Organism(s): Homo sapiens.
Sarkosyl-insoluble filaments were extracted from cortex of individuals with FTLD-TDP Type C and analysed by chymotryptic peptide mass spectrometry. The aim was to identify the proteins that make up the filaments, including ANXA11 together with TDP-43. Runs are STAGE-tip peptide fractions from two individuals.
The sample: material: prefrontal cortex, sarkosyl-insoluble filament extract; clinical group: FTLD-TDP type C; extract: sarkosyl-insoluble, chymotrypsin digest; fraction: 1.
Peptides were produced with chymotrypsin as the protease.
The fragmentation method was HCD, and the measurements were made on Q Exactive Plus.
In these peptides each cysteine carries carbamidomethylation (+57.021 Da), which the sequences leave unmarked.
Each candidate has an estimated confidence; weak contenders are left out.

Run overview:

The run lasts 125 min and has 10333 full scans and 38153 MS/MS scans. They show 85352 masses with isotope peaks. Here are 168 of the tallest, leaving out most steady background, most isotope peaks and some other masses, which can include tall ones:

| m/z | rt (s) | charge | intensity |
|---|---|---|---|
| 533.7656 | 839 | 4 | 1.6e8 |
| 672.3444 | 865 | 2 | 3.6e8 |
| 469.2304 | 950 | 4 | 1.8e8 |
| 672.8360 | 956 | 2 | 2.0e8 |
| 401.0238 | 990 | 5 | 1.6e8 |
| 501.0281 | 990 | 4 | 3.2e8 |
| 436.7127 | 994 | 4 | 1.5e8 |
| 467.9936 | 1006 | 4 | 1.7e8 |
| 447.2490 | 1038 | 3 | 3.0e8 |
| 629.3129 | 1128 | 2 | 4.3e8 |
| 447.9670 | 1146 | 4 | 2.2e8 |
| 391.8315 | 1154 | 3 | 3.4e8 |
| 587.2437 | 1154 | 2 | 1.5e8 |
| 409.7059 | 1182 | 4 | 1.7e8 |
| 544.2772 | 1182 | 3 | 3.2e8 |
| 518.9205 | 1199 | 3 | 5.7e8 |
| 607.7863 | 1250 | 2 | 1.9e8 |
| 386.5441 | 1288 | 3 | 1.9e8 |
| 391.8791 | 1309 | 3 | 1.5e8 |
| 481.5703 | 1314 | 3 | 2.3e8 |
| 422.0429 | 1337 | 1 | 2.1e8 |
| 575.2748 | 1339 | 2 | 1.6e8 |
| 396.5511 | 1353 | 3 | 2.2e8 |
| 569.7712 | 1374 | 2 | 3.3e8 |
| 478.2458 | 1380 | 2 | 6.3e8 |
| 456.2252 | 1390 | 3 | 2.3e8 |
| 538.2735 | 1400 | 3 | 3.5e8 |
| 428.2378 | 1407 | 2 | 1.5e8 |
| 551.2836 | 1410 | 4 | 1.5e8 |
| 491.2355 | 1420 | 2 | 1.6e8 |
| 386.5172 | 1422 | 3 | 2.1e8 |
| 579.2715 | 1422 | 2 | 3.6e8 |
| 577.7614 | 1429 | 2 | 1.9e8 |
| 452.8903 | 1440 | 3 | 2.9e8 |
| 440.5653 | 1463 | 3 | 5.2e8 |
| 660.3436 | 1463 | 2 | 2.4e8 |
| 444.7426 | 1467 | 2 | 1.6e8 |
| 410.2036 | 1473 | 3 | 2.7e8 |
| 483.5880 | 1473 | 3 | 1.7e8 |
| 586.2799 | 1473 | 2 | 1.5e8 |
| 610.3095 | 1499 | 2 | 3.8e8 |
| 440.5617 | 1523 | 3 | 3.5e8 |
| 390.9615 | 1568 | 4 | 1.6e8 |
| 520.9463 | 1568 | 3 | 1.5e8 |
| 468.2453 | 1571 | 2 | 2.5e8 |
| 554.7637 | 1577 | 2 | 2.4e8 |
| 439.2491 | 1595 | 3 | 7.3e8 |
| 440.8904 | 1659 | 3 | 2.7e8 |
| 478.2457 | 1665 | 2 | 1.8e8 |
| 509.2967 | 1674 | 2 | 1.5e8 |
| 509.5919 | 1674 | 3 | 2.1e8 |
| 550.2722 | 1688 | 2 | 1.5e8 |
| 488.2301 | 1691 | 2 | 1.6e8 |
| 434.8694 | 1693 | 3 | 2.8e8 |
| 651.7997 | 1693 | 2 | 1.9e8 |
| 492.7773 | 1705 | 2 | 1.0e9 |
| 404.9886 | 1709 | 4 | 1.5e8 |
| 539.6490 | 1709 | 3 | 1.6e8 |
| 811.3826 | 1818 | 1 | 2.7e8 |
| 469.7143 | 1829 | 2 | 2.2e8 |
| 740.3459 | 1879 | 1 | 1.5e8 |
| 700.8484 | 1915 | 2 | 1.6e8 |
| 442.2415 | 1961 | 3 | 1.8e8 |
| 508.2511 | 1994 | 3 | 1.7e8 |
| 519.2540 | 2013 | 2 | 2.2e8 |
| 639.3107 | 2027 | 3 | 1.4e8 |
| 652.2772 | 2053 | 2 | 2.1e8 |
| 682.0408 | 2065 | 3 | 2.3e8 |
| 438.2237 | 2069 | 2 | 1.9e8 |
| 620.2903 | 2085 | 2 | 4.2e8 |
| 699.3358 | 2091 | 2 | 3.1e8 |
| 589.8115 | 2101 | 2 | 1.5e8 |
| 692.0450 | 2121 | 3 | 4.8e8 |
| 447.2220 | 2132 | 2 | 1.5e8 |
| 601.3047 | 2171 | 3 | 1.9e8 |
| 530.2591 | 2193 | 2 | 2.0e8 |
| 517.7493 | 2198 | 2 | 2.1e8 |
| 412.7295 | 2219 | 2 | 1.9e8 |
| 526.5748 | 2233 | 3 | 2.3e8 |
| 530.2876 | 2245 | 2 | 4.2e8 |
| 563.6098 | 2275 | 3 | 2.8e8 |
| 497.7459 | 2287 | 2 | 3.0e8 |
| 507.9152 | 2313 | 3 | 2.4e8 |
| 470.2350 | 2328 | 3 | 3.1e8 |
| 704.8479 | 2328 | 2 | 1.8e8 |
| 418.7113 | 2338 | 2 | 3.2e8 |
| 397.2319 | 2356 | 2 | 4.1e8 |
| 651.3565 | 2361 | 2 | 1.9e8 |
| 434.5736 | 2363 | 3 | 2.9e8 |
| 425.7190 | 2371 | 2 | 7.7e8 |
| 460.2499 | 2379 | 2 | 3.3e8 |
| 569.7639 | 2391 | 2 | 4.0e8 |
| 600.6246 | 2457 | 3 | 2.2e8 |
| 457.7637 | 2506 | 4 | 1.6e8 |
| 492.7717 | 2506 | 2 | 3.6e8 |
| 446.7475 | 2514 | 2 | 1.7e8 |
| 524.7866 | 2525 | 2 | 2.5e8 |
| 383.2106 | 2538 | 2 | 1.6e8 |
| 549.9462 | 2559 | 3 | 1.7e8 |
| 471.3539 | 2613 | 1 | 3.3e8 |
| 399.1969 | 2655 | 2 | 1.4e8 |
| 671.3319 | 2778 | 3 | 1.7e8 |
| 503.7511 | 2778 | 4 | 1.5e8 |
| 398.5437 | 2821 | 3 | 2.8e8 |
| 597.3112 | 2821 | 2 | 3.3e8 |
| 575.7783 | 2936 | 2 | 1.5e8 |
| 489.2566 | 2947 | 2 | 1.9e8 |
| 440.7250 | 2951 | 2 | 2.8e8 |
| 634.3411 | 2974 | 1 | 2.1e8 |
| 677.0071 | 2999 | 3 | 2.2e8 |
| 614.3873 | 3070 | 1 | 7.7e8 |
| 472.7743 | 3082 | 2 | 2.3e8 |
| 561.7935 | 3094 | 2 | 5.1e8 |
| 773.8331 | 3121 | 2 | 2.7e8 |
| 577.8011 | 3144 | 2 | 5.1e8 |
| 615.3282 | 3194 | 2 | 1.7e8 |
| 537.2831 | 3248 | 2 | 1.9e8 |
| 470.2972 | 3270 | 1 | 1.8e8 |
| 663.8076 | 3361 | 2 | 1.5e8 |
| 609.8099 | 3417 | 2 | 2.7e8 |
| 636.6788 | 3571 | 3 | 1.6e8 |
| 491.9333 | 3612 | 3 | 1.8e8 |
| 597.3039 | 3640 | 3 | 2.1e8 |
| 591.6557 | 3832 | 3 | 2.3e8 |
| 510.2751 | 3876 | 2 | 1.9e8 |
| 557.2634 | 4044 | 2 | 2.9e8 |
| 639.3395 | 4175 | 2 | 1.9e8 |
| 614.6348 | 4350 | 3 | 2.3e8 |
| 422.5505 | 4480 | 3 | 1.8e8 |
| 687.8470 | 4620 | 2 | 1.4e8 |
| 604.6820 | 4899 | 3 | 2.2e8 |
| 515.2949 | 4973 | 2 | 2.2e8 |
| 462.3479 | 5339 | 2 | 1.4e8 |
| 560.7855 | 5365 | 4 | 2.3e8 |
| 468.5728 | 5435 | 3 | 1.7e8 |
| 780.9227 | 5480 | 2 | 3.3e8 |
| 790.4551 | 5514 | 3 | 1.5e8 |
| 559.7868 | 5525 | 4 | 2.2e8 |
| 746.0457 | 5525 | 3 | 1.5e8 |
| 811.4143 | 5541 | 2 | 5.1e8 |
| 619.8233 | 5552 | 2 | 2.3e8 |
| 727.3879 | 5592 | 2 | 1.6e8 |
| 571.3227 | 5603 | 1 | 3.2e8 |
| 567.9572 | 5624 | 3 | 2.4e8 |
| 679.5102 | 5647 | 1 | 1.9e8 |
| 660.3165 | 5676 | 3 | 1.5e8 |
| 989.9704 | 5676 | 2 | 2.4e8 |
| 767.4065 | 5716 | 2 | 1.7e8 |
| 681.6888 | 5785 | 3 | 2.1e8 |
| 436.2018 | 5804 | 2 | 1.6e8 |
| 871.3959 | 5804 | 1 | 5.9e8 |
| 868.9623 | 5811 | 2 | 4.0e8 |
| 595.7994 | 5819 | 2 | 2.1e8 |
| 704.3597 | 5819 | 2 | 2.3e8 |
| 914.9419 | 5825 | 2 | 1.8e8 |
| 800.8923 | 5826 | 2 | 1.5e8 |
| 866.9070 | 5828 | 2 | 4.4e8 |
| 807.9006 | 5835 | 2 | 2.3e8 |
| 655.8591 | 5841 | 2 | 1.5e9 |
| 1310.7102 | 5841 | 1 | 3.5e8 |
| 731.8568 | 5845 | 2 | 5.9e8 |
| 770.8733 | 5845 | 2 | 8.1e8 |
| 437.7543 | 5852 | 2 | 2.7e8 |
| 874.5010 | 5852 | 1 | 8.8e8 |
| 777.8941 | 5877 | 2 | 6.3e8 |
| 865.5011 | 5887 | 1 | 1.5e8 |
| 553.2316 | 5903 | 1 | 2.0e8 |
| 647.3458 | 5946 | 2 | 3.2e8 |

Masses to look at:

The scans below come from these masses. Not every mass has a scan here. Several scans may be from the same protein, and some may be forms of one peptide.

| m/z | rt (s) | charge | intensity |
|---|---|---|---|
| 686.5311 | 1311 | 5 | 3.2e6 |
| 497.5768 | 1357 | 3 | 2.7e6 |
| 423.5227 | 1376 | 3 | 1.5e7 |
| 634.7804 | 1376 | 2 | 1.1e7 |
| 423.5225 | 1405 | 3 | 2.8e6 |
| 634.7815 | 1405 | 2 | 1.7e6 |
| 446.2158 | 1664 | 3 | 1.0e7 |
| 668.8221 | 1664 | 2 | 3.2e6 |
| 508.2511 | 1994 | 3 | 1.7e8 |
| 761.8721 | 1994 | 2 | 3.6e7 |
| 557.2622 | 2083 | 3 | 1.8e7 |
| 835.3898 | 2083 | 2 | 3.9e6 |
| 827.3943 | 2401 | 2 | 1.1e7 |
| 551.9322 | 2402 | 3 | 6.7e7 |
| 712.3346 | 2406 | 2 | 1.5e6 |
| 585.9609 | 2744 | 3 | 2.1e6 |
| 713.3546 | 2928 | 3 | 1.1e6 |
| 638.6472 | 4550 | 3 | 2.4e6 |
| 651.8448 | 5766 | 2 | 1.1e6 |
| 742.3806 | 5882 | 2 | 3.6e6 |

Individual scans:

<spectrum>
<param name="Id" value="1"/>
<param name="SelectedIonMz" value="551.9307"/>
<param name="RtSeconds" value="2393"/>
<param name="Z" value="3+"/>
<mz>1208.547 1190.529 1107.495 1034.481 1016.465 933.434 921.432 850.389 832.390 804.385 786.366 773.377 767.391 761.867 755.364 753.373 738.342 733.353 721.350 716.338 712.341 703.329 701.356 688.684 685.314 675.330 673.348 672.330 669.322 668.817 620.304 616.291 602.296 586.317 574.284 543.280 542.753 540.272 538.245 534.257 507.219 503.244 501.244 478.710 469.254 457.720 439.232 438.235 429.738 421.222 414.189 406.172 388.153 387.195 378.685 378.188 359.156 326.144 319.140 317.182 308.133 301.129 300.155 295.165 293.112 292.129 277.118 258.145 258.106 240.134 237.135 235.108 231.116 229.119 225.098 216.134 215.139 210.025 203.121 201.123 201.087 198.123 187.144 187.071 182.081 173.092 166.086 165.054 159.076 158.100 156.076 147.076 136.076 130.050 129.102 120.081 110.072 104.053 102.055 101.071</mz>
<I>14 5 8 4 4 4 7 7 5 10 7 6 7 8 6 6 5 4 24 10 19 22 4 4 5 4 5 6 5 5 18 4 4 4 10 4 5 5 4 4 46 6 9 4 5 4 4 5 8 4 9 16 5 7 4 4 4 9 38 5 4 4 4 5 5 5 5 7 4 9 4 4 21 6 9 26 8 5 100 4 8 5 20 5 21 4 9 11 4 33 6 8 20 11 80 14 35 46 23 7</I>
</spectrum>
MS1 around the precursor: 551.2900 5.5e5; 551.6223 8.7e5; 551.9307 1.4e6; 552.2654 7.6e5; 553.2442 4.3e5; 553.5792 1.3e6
Possible sequences: {"MVSKTGEAETITSHY": "confident"}
Protein: ER lumen protein-retaining receptor 1 (KDELR1, P24390)
Ion assignments:
- immonium E, 102.055
- immonium M, 104.053
- immonium H, 110.072
- immonium Y, 136.076
- TG internal, 159.076
- EA-CO internal, 173.092
- y1, 182.081
- GE internal, 187.071
- TI-CO internal, 187.144
- SK-H2O internal, 198.123
- EA internal, 201.087
- a2, 203.121
- TI internal, 215.139
- SK internal, 216.134
- SH internal, 225.098
- b2, 231.116
- GEA internal, 258.106
- y2-H2O, 301.129
- TSH-H2O internal, 308.133
- SKT internal, 317.182
- y2, 319.140
- TSH internal, 326.144
- TGEA internal, 359.156
- y3, 406.172
- ITSH internal, 439.232
- y4, 507.219
- b11++, 574.284
- y5-H2O, 602.296
- b12-NH3++, 616.291
- y5, 620.304
- y12++, 668.817
- y12++ isotope, 669.322
- y13++, 712.341
- y6, 721.350
- b7, 733.353
- y14++, 761.867
- b8, 804.385
- y7-H2O, 832.390
- y7, 850.389
- y8, 921.432
- b9, 933.434
- b10-H2O, 1016.465
- b10, 1034.481
- y10, 1107.495
- y11-H2O, 1190.529
- y11, 1208.547

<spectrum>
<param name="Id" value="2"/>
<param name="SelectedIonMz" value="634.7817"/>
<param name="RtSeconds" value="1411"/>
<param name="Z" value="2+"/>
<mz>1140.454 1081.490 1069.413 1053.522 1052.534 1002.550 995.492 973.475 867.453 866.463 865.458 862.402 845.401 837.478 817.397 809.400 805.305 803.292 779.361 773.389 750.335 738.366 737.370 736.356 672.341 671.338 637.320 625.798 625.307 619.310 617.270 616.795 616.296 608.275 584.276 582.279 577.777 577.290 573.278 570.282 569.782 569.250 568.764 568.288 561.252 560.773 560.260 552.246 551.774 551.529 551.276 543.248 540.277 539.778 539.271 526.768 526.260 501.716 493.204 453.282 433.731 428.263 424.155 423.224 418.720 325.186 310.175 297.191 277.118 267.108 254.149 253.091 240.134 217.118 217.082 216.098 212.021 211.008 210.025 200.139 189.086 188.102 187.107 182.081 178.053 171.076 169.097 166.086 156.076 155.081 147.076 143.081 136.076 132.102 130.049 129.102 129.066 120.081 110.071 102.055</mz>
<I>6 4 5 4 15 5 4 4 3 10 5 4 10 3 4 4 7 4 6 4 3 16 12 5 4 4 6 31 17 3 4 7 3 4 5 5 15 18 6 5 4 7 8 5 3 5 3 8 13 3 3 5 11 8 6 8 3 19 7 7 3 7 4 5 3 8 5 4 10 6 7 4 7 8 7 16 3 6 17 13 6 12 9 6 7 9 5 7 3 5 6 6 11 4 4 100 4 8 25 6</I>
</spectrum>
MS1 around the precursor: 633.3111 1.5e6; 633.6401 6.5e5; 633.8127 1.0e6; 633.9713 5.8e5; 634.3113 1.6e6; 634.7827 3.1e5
Possible sequences: {"KATYDGNHDTF": "fairly confident"}
Protein: ER lumen protein-retaining receptor 1 (KDELR1, P24390) (or a close relative)
Ion assignments:
- immonium H, 110.071
- immonium F, 120.081
- immonium Y, 136.076
- y1, 166.086
- b2, 200.139
- b9-NH3++, 493.204
- b9++, 501.716
- b10++, 552.246
- b7, 750.335
- y7, 805.305
- y9, 1069.413
- y10, 1140.454

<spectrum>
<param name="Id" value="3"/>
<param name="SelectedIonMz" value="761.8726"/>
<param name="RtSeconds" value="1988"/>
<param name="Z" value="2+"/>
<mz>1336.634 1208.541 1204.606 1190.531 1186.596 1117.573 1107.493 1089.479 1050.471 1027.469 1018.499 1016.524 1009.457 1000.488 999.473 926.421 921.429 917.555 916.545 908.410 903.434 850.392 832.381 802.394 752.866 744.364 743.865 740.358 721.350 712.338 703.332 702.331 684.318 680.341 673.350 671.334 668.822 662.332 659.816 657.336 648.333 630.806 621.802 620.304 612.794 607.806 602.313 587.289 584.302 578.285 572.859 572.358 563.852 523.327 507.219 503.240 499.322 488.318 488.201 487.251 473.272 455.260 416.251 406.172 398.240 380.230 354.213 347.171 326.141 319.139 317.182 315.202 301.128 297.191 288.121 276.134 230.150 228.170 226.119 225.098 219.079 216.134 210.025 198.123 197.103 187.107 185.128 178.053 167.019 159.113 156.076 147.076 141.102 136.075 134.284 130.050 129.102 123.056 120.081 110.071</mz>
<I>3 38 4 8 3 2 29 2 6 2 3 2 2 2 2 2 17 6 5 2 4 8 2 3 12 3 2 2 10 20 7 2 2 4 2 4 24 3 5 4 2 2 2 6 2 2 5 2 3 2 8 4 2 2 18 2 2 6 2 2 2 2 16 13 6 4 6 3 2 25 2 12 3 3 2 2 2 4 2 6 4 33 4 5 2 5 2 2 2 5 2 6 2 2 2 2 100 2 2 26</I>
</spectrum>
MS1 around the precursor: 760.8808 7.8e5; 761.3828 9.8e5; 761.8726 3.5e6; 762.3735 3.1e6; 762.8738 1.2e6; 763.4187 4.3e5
Compared with scan 1, this peptide measures about 131.04 Da lighter. Shared peaks include scan 1's y5, y6, y7, y8, y10, y11, y12++ and y13++. Moved by the same mass: scan 1's b7 to 602.313 (b6 here), b8 to 673.350 (b7 here), b9 to 802.394 (b8 here), b10 to 903.434 (b9 here).
Possible sequences: {"VSKTGEAETITSHY": "confident"}
Protein: ER lumen protein-retaining receptor 1 (KDELR1, P24390)
Ion assignments:
- immonium H, 110.071
- immonium Y, 136.075
- a2, 159.113
- b2, 187.107
- SH-CO internal, 197.103
- SK-H2O internal, 198.123
- SK internal, 216.134
- SH internal, 225.098
- KT internal, 230.150
- TGE internal, 288.121
- b3-H2O, 297.191
- y2-H2O, 301.128
- b3, 315.202
- SKT internal, 317.182
- y2, 319.139
- b4-H2O, 398.240
- y3, 406.172
- b4, 416.251
- b5-H2O, 455.260
- b5, 473.272
- y4, 507.219
- b6-H2O, 584.302
- b6, 602.313
- y5, 620.304
- y12-H2O++, 659.816
- b13-H2O++, 662.332
- y12++, 668.822
- b13++, 671.334
- b7, 673.350
- y13++, 712.338
- y6, 721.350
- parent-H2O++, 752.866
- b8, 802.394
- y7-H2O, 832.381
- y7, 850.392
- b9, 903.434
- y8, 921.429
- b10, 1016.524
- y9, 1050.471
- y10-H2O, 1089.479
- y10, 1107.493
- b11, 1117.573
- b12-H2O, 1186.596
- y11-H2O, 1190.531
- b12, 1204.606
- y11, 1208.541
- y12, 1336.634

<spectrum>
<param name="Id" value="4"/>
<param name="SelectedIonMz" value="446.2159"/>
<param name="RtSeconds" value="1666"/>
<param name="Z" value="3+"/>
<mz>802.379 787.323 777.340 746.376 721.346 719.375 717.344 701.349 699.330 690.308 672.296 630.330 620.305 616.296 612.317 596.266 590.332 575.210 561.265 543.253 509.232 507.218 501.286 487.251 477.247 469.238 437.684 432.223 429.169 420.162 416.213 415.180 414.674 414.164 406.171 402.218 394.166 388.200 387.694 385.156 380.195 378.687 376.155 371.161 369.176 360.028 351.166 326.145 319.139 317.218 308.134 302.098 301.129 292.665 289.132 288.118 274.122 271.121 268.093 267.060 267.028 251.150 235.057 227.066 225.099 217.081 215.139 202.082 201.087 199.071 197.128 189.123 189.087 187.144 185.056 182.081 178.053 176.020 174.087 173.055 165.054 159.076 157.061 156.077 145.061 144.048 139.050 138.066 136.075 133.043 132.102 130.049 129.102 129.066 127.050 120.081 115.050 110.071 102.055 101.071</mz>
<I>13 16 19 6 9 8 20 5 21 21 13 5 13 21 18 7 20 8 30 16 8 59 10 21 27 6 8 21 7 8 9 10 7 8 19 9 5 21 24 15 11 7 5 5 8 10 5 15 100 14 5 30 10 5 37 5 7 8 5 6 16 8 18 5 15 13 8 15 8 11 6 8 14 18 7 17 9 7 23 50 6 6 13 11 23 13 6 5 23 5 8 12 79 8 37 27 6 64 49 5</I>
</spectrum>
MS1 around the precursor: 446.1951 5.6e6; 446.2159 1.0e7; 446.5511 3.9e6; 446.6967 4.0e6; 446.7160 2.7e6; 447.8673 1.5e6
Relative to scan 3, the neutral mass is about 186.10 Da lighter. Shared peaks include that scan's y2, y3, y4, y5 and y6. Moved by the same mass: that scan's b6 to 416.213 (b4 here), b7 to 487.251 (b5 here), b8 to 616.296 (b6 here), b9 to 717.344 (b7 here).
Possible sequences: {"KTGEAETITSHY": "confident"}
Protein: ER lumen protein-retaining receptor 1 (KDELR1, P24390)
Ion assignments:
- immonium E, 102.055
- immonium H, 110.071
- immonium Y, 136.075
- y1, 182.081
- TGE internal, 288.118
- y2-H2O, 301.129
- TSH-H2O internal, 308.134
- y2, 319.139
- TSH internal, 326.145
- y3, 406.171
- b4, 416.213
- b5-H2O, 469.238
- b5, 487.251
- y4, 507.218
- b6, 616.296
- y5, 620.305
- b7-H2O, 699.330
- b7, 717.344
- y6, 721.346

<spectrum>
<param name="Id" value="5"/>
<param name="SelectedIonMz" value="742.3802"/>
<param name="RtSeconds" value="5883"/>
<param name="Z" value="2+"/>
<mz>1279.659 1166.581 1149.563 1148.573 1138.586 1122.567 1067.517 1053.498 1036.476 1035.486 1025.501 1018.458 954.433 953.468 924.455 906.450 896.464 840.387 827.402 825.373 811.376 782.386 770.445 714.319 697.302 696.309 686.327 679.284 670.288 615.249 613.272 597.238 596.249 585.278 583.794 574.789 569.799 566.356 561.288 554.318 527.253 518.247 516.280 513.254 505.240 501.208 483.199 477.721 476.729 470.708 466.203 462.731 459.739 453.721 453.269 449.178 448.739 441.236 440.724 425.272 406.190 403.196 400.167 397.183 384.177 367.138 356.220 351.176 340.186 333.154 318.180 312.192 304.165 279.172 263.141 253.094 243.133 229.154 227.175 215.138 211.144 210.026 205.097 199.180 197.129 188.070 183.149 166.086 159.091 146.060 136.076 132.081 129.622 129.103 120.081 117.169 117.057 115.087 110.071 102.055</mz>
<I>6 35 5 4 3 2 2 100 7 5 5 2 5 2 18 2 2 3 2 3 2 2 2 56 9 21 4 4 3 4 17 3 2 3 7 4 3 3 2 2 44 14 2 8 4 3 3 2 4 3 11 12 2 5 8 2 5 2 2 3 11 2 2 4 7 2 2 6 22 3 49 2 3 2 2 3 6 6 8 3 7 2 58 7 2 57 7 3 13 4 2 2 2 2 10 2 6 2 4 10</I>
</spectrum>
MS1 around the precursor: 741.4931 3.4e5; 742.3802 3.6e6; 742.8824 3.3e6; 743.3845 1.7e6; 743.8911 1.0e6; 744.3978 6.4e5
Possible sequences: {"VNHDFTPLEILW": "confident"}
Protein: ER lumen protein-retaining receptor 1 (KDELR1, P24390)
Ion assignments:
- immonium E, 102.055
- immonium H, 110.071
- immonium F, 120.081
- immonium W, 159.091
- PL-CO internal, 183.149
- IL-CO internal, 199.180
- y1, 205.097
- PL internal, 211.144
- LE-CO internal, 215.138
- IL internal, 227.175
- LE internal, 243.133
- HD internal, 253.094
- TPL internal, 312.192
- y2, 318.180
- PLE internal, 340.186
- b3, 351.176
- LEI internal, 356.220
- NHD internal, 367.138
- b7-H2O++, 397.183
- b7++, 406.190
- TPLE internal, 441.236
- b4-NH3, 449.178
- PLEI internal, 453.269
- b8-H2O++, 453.721
- b8++, 462.731
- b4, 466.203
- HDFT internal, 501.208
- b9-H2O++, 518.247
- b9++, 527.253
- PLEIL internal, 566.356
- b10-H2O++, 574.789
- b10++, 583.794
- a5, 585.278
- b5-NH3, 596.249
- b5, 613.272
- a6, 686.327
- b6-H2O, 696.309
- b6, 714.319
- y6, 770.445
- b7, 811.376
- a8, 896.464
- b8-H2O, 906.450
- b8, 924.455
- a9, 1025.501
- b9-H2O, 1035.486
- b9-NH3, 1036.476
- b9, 1053.498
- a10, 1138.586
- b10-H2O, 1148.573
- b10-NH3, 1149.563
- b10, 1166.581
- b11, 1279.659

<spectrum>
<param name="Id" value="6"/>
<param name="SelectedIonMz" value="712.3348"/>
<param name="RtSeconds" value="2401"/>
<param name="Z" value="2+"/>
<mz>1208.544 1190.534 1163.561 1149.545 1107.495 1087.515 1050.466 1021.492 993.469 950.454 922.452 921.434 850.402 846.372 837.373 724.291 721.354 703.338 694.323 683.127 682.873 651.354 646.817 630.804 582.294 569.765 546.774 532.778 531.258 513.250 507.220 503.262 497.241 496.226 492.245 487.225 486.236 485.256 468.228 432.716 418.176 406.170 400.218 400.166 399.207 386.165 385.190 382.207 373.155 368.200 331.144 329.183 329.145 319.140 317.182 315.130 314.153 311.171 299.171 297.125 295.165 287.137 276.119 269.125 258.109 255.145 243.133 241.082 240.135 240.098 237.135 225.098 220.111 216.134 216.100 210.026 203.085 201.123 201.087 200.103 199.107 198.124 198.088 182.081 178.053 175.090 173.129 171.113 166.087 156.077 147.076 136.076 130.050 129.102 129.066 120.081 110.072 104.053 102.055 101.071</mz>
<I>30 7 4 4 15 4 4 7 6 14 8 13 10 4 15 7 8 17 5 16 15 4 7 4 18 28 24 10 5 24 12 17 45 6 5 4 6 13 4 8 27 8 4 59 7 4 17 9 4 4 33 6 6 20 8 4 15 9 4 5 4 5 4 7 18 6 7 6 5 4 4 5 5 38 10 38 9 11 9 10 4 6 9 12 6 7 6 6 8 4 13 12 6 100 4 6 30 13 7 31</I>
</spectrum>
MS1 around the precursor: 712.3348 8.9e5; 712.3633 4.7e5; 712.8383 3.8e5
Compared with scan 4, the neutral mass is about 87.03 Da heavier. The peaks in common include that scan's y1, y2, y3, y4 and y6.
Possible sequences: {"SKTGEAETITSHY": "confident"}
Protein: ER lumen protein-retaining receptor 1 (KDELR1, P24390)
Ion assignments:
- immonium E, 102.055
- immonium H, 110.072
- immonium Y, 136.076
- y1, 182.081
- b2-H2O, 198.124
- b2-NH3, 199.107
- b2, 216.134
- GEA-H2O internal, 240.098
- GEA internal, 258.109
- b3-H2O, 299.171
- b3, 317.182
- y2, 319.140
- y3, 406.170
- y4, 507.220
- y6, 721.354
- y7, 850.402
- y8, 921.434
- y9, 1050.466
- y10, 1107.495
- y11-H2O, 1190.534
- y11, 1208.544

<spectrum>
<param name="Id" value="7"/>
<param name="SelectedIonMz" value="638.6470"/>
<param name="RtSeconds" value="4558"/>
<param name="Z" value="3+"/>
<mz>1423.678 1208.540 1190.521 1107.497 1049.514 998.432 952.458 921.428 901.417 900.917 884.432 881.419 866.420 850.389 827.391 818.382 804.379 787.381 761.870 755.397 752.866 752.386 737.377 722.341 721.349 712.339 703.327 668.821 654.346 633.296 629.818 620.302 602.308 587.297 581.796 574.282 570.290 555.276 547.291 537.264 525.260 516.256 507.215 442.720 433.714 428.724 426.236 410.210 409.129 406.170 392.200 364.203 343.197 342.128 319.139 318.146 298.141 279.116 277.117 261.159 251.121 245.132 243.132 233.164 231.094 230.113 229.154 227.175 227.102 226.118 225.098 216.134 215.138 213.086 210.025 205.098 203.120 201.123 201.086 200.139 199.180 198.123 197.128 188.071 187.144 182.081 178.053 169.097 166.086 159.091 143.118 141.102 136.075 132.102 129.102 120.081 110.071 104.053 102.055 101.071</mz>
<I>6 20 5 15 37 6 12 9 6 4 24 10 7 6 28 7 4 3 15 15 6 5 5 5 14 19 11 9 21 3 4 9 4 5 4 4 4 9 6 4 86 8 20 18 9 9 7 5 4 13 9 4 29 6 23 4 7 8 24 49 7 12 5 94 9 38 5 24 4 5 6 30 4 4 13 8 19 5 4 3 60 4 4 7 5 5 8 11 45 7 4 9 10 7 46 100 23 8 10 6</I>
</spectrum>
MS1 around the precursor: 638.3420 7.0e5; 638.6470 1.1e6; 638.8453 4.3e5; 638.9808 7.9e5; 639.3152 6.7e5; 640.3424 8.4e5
Against scan 1, this peptide measures about 260.15 Da heavier. The peaks in common include scan 1's y6, y7, y8, y10, y11, y12++, y13++ and y14++.
Possible sequences: {"LFMVSKTGEAETITSHY": "confident"}
Protein: ER lumen protein-retaining receptor 1 (KDELR1, P24390)
Ion assignments:
- immonium E, 102.055
- immonium M, 104.053
- immonium H, 110.071
- immonium F, 120.081
- immonium Y, 136.075
- y1, 182.081
- a2, 233.164
- b2, 261.159
- MVS internal, 318.146
- y2, 319.139
- a3, 364.203
- b3, 392.200
- y3, 406.170
- y4, 507.215
- y5, 620.302
- y12++, 668.821
- y13++, 712.339
- y6, 721.349
- y14-H2O++, 752.866
- y14++, 761.870
- y15-H2O++, 818.382
- y15++, 827.391
- y7, 850.389
- y16++, 900.917
- y16++ isotope, 901.417
- y8, 921.428
- y10, 1107.497
- y11-H2O, 1190.521
- y11, 1208.540
- y13, 1423.678

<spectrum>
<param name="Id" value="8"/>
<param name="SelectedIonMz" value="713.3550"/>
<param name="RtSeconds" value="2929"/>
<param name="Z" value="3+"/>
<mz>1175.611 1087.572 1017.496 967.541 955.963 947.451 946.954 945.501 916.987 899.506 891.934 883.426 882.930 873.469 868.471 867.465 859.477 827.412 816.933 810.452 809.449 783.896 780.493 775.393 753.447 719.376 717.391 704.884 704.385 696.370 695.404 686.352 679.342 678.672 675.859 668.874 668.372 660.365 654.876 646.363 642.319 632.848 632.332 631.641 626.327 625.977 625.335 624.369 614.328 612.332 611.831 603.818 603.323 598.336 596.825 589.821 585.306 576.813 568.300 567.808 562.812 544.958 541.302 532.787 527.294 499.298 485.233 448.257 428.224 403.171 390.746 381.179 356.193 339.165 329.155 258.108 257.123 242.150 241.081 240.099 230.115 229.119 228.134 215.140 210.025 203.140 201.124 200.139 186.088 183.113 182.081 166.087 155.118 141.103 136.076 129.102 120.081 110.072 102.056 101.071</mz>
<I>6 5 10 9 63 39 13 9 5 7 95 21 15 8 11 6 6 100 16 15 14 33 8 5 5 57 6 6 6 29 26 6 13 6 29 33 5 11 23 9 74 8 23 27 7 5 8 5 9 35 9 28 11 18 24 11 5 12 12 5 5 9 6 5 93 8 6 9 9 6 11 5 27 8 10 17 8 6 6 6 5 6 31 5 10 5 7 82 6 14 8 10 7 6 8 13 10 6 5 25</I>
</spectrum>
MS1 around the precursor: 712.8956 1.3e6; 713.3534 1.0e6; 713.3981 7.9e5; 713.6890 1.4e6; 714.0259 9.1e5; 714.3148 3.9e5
Possible sequences: {"NLQESESSAPAEDRAPRAPL": "confident"}
Protein: PHD and RING finger domain-containing protein 1 (PHRF1, Q9P1Y6)
Ion assignments:
- immonium Q, 101.071
- immonium E, 102.056
- a2, 200.139
- b2, 228.134
- QE-CO internal, 230.115
- QE-H2O internal, 240.099
- LQ internal, 242.150
- QE internal, 258.108
- b3-NH3, 339.165
- b3, 356.193
- y7++, 390.746
- y8++, 448.257
- b4, 485.233
- y11++, 596.825
- y13++, 675.859
- y14++, 719.376
- y15++, 783.896
- y16++, 827.412
- y17-H2O++, 882.930
- y17-NH3++, 883.426
- y17++, 891.934
- y18-NH3++, 947.451
- y18++, 955.963
- y11-NH3, 1175.611

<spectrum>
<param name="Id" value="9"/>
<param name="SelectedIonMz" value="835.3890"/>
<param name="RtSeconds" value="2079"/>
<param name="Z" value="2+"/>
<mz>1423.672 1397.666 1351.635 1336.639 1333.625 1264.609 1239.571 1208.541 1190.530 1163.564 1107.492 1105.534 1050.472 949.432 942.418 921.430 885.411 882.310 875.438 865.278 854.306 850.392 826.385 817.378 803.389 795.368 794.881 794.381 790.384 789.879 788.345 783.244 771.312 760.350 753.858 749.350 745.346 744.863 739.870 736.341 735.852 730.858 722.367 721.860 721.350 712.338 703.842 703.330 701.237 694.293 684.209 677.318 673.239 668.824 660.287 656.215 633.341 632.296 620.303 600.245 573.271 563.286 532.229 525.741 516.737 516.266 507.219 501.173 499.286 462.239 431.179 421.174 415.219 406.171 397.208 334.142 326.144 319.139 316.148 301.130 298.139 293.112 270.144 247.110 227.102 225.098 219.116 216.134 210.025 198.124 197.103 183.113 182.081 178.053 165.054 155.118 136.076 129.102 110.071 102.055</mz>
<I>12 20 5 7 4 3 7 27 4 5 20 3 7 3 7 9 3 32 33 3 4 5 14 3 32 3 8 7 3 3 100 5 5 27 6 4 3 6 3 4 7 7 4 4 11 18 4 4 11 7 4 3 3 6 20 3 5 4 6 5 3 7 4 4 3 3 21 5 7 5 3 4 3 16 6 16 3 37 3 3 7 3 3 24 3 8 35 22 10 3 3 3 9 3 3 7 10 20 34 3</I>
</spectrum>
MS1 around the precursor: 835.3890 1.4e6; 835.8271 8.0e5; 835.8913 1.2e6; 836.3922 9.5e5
Compared with scan 1, the neutral mass is about 15.99 Da heavier. Shared peaks include that scan's y4, y6, y7, y8, y10, y11, y12++ and y13++. Moved by the same mass: scan 1's b2 to 247.110, b7 to 749.350, b9 to 949.432, b10 to 1050.472.
Possible sequences: {"M[Oxidation]VSKTGEAETITSHY": "confident"}
Protein: ER lumen protein-retaining receptor 1 (KDELR1, P24390)
Ion assignments:
- immonium E, 102.055
- immonium H, 110.071
- immonium Y, 136.076
- y1, 182.081
- b2-CH4SO, 183.113
- SH-CO internal, 197.103
- SK-H2O internal, 198.124
- SK internal, 216.134
- a2, 219.116
- SH internal, 225.098
- b2, 247.110
- b3-CH4SO, 270.144
- y2-H2O, 301.130
- y2, 319.139
- TSH internal, 326.144
- b3, 334.142
- y3, 406.171
- AETI internal, 415.219
- EAET internal, 431.179
- b4, 462.239
- b5-CH4SO, 499.286
- y4, 507.219
- b10-H2O++, 516.737
- b10++, 525.741
- b5, 563.286
- b11-H2O++, 573.271
- b6, 620.303
- y12++, 668.824
- y13++, 712.338
- y6, 721.350
- b14-H2O++, 735.852
- b14-NH3++, 736.341
- b7, 749.350
- parent-CH4SO++, 803.389
- parent-H2O++, 826.385
- y7, 850.392
- y8, 921.430
- b9, 949.432
- b10, 1050.472
- y10, 1107.492
- b11, 1163.564
- y11-H2O, 1190.530
- y11, 1208.541
- b12, 1264.609
- b13-H2O, 1333.625
- y12, 1336.639
- b13, 1351.635
- y13, 1423.672

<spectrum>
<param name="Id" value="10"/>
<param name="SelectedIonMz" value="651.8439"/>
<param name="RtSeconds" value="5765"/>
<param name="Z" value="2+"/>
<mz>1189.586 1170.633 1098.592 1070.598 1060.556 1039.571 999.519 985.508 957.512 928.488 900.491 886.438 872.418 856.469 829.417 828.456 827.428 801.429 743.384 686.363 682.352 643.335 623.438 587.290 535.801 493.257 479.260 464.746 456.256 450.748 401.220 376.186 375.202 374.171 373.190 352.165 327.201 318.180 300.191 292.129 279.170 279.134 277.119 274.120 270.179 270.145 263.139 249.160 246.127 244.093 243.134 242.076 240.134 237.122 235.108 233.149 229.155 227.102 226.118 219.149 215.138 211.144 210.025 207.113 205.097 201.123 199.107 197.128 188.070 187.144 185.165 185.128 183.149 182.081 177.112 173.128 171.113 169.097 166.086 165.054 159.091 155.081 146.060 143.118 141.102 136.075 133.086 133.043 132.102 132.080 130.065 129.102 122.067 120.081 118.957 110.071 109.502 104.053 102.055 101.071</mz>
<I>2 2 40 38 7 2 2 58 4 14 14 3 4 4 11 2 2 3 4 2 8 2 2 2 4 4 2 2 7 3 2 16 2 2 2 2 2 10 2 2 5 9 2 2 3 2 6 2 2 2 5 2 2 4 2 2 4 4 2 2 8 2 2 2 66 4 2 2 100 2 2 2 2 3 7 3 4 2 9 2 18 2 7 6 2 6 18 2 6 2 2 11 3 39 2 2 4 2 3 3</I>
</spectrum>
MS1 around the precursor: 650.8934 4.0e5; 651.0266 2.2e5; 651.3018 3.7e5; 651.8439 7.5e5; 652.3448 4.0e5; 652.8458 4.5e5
Possible sequences: {"LEGRPEFVGLW": "confident"}
Protein: Long-chain fatty acid transport protein 1 (SLC27A1, Q6PCB7)
Ion assignments:
- immonium E, 102.055
- immonium F, 120.081
- GL-CO internal, 143.118
- immonium W, 159.091
- GL internal, 171.113
- PE-CO internal, 199.107
- y1, 205.097
- a2, 215.138
- PE internal, 227.102
- b2, 243.134
- VGL internal, 270.179
- EF internal, 277.119
- y2, 318.180
- PEF internal, 374.171
- y3, 375.202
- EFV internal, 376.186
- b4, 456.256
- b8++, 464.746
- b9++, 493.257
- parent-NH3++, 643.335
- b6, 682.352
- a7, 801.429
- b7, 829.417
- a8, 900.491
- b8, 928.488
- a9, 957.512
- b9, 985.508
- y9, 1060.556
- a10, 1070.598
- b10, 1098.592

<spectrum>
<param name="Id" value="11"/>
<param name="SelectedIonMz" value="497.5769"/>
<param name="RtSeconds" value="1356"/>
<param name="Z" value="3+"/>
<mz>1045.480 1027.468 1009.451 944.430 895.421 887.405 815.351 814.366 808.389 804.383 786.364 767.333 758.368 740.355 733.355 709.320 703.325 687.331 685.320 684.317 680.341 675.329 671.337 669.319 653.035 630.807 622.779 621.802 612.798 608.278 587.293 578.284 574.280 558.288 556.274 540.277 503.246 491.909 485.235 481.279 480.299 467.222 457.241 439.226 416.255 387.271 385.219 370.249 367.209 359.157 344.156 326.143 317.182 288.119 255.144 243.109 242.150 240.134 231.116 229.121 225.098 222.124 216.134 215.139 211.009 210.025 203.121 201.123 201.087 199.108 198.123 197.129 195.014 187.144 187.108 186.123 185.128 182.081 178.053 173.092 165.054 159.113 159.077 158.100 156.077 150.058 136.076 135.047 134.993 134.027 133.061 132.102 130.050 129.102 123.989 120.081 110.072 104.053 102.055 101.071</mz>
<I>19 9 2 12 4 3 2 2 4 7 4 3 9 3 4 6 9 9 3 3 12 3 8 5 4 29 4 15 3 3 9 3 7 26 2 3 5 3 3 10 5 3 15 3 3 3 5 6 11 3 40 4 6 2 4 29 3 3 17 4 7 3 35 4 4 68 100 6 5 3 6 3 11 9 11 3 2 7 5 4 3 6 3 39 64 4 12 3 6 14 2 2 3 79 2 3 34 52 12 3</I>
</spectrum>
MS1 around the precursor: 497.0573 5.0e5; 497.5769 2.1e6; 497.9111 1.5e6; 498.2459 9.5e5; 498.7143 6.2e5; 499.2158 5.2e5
Relative to scan 1, the neutral mass is about 163.06 Da lighter. Shared peaks include scan 1's b2 and b7. Shifted by that mass: that scan's y2 to 156.077 (y1 here), y3 to 243.109 (y2 here), y4 to 344.156 (y3 here), y5 to 457.241 (y4 here), y6 to 558.288 (y5 here).
Possible sequences: {"MVSKTGEAETITSH": "confident"}
Protein: ER lumen protein-retaining receptor 1 (KDELR1, P24390)
Ion assignments:
- immonium E, 102.055
- immonium M, 104.053
- immonium H, 110.072
- y1, 156.077
- TG internal, 159.077
- VS-CO internal, 159.113
- EA-CO internal, 173.092
- VS internal, 187.108
- TI-CO internal, 187.144
- TI-H2O internal, 197.129
- SK-H2O internal, 198.123
- EA internal, 201.087
- a2, 203.121
- TI internal, 215.139
- SK internal, 216.134
- y2-H2O, 225.098
- y4++, 229.121
- b2, 231.116
- y2, 243.109
- TGE internal, 288.119
- SKT internal, 317.182
- y3-H2O, 326.143
- y3, 344.156
- TGEA internal, 359.157
- y4-H2O, 439.226
- y4, 457.241
- b9++, 467.222
- y5-H2O, 540.277
- y5, 558.288
- y11-H2O++, 578.284
- y11++, 587.293
- y12-H2O++, 621.802
- y12++, 630.807
- y6-H2O, 669.319
- y13-H2O++, 671.337
- y13++, 680.341
- y6, 687.331
- b7, 733.355
- y7-H2O, 740.355
- y7, 758.368
- y8, 887.405
- y9, 944.430
- y10-H2O, 1027.468
- y10, 1045.480

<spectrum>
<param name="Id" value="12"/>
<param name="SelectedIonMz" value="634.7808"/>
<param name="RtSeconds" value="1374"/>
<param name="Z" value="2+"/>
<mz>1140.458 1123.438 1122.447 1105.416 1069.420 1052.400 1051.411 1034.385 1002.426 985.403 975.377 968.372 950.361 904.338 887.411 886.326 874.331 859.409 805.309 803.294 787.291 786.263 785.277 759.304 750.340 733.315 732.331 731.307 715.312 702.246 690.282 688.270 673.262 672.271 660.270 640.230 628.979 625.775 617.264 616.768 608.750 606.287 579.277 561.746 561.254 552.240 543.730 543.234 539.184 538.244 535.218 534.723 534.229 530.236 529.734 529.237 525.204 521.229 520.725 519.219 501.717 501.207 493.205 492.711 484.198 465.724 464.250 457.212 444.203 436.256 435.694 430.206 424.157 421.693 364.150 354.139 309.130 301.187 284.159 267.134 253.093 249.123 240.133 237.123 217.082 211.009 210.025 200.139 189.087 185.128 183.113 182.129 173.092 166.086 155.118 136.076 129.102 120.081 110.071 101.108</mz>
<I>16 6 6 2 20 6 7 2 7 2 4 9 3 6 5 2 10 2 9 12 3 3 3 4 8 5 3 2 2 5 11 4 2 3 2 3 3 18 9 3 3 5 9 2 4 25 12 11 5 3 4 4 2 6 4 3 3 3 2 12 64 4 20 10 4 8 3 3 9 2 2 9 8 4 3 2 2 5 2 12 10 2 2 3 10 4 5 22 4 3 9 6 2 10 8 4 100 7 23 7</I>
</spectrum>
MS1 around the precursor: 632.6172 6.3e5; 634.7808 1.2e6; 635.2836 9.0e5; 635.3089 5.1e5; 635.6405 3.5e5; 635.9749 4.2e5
Same precursor as scan 2. Recurring here: scan 2's b2, b7, b9++, b10++, y1, y7, y9 and y10.
Possible sequences: {"KATYDGNHDTF": "confident"}
Protein: ER lumen protein-retaining receptor 1 (KDELR1, P24390) (or a close relative)
Ion assignments:
- a1, 101.108
- immonium H, 110.071
- immonium F, 120.081
- immonium Y, 136.076
- y1, 166.086
- AT internal, 173.092
- b2-H2O, 182.129
- b2-NH3, 183.113
- DT-CO internal, 189.087
- b2, 200.139
- DT internal, 217.082
- y2-H2O, 249.123
- HD internal, 253.093
- y2, 267.134
- b3-NH3, 284.159
- b3, 301.187
- GNH internal, 309.130
- HDT internal, 354.139
- y3-H2O, 364.150
- DGNH internal, 424.157
- b8-NH3++, 435.694
- a4, 436.256
- b8++, 444.203
- b4, 464.250
- b9-H2O++, 492.711
- b9-NH3++, 493.205
- y4-H2O, 501.207
- b9++, 501.717
- y4, 519.219
- y9++, 535.218
- b10-H2O++, 543.234
- b10-NH3++, 543.730
- b10++, 552.240
- b5, 579.277
- parent-H2O++, 625.775
- y6-H2O, 672.271
- y6-NH3, 673.262
- y6, 690.282
- b7-H2O, 732.331
- b7-NH3, 733.315
- b7, 750.340
- y7, 805.309
- y8-H2O, 950.361
- y8, 968.372
- b9-NH3, 985.403
- b9, 1002.426
- y9-H2O, 1051.411
- y9-NH3, 1052.400
- y9, 1069.420
- y10-H2O, 1122.447
- y10-NH3, 1123.438
- y10, 1140.458

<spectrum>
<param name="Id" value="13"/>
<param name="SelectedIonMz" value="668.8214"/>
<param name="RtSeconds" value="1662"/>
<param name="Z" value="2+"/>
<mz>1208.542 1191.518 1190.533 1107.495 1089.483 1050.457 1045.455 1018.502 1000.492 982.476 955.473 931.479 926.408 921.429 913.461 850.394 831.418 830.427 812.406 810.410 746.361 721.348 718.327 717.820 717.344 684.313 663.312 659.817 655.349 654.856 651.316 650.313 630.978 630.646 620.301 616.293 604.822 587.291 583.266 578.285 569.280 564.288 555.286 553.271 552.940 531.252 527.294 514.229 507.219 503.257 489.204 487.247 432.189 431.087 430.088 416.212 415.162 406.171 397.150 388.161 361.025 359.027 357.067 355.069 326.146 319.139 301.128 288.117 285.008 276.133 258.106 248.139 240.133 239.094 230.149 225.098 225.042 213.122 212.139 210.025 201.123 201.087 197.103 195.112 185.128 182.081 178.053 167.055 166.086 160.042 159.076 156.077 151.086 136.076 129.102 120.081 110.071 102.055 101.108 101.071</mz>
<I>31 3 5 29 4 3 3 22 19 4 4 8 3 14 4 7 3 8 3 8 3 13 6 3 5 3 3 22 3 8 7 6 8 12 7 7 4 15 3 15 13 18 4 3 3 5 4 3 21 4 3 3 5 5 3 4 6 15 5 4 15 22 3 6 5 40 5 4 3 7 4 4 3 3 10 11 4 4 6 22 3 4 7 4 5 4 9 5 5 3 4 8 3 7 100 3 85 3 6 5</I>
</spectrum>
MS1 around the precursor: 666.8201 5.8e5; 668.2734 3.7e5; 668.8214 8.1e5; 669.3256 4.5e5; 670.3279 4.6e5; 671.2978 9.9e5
The same neutral mass as scan 4, in a different charge state and at about the same time. Recurring here: that scan's b6, b7, y1, y2, y3, y4, y5 and y6.
Possible sequences: {"KTGEAETITSHY": "confident"}
Protein: ER lumen protein-retaining receptor 1 (KDELR1, P24390)
Ion assignments:
- a1, 101.108
- immonium E, 102.055
- immonium H, 110.071
- immonium Y, 136.076
- TG internal, 159.076
- y1, 182.081
- SH-CO internal, 197.103
- EA internal, 201.087
- b2-H2O, 212.139
- b2-NH3, 213.122
- SH internal, 225.098
- b2, 230.149
- GEA internal, 258.106
- TGE internal, 288.117
- y2-H2O, 301.128
- y2, 319.139
- TSH internal, 326.146
- y3-H2O, 388.161
- y3, 406.171
- b4, 416.212
- b5, 487.247
- y4-H2O, 489.204
- y4, 507.219
- b11-H2O++, 569.280
- b11++, 578.285
- b6, 616.293
- y5, 620.301
- parent-H2O++, 659.817
- b7, 717.344
- y6, 721.348
- b8-H2O, 812.406
- b8, 830.427
- y7, 850.394
- b9-H2O, 913.461
- y8, 921.429
- b9, 931.479
- b10-H2O, 1000.492
- b10, 1018.502
- y10-H2O, 1089.483
- y10, 1107.495
- y11-H2O, 1190.533
- y11, 1208.542

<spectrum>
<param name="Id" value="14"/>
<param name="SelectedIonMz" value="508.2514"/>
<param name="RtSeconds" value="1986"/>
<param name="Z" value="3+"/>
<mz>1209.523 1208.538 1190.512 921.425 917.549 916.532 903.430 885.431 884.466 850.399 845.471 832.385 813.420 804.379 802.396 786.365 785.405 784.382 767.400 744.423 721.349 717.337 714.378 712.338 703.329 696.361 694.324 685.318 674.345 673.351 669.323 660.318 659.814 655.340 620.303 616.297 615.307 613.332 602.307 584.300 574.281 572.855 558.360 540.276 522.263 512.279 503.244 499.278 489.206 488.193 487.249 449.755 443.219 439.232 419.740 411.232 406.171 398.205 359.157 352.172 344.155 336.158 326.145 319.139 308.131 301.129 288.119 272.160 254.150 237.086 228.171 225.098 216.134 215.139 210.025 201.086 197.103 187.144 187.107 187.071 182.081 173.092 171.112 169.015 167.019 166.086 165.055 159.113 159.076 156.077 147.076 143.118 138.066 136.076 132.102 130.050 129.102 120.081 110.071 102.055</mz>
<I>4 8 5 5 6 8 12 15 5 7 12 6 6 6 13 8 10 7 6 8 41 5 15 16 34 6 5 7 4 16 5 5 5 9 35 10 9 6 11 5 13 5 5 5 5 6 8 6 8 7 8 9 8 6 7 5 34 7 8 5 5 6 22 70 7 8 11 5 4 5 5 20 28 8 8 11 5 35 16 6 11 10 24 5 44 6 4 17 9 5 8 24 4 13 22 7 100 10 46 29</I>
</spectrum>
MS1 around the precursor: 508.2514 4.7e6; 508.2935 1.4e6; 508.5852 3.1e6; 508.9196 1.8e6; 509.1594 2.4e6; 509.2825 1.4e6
The same neutral mass as scan 3, at another charge and at about the same time. The peaks in common include scan 3's y2, y3, y5, y6, y7, y8, y11 and y13++.
Possible sequences: {"VSKTGEAETITSHY": "confident"}
Protein: ER lumen protein-retaining receptor 1 (KDELR1, P24390)
Ion assignments:
- immonium E, 102.055
- immonium H, 110.071
- immonium Y, 136.076
- a2, 159.113
- y1, 182.081
- b2, 187.107
- TGE internal, 288.119
- y2-H2O, 301.129
- y2, 319.139
- TSH internal, 326.145
- y6-H2O++, 352.172
- TGEA internal, 359.157
- y3, 406.171
- ITSH internal, 439.232
- b9-H2O++, 443.219
- y4-H2O, 489.206
- b6-H2O, 584.300
- b6, 602.307
- y5, 620.303
- b7-H2O, 655.340
- y12-H2O++, 659.814
- y12-H2O++ isotope, 660.318
- b7, 673.351
- y13++, 712.338
- y6, 721.349
- b8-H2O, 784.382
- b8, 802.396
- y7-H2O, 832.385
- y7, 850.399
- b9-H2O, 885.431
- b9, 903.430
- y8, 921.425
- y11, 1208.538

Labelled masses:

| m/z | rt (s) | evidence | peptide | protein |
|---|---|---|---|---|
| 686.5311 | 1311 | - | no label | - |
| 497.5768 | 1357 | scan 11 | MVSKTGEAETITSH | KDELR1 |
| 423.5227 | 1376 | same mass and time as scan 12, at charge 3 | KATYDGNHDTF | KDELR1 (or a close relative) |
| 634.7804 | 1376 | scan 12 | KATYDGNHDTF | KDELR1 (or a close relative) |
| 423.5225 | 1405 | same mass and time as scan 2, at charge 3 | KATYDGNHDTF | KDELR1 (or a close relative) |
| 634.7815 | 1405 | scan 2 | KATYDGNHDTF | KDELR1 (or a close relative) |
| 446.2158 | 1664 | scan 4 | KTGEAETITSHY | KDELR1 |
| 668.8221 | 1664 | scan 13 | KTGEAETITSHY | KDELR1 |
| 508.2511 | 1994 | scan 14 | VSKTGEAETITSHY | KDELR1 |
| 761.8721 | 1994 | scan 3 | VSKTGEAETITSHY | KDELR1 |
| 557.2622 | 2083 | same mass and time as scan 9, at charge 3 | M[Oxidation]VSKTGEAETITSHY | KDELR1 |
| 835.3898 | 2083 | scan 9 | M[Oxidation]VSKTGEAETITSHY | KDELR1 |
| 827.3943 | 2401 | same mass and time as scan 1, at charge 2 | MVSKTGEAETITSHY | KDELR1 |
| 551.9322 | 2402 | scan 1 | MVSKTGEAETITSHY | KDELR1 |
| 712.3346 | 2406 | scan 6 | SKTGEAETITSHY | KDELR1 |
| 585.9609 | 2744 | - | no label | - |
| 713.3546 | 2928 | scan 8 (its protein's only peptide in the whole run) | NLQESESSAPAEDRAPRAPL | PHRF1 (rests on one peptide) |
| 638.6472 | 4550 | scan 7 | LFMVSKTGEAETITSHY | KDELR1 |
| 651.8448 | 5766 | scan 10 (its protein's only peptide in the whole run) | LEGRPEFVGLW | SLC27A1 (rests on one peptide) |
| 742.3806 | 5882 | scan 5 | VNHDFTPLEILW | KDELR1 |

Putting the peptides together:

- Scans 1, 2, 3, 4, 5, 6, 7, 9, 11, 12, 13 and 14: 8 peptides of ER lumen protein-retaining receptor 1 (KDELR1, P24390). These scans cover residues 83-93, 109-120 and 135-151 of its 212 residues. 1 of the peptides could also come from a close relative.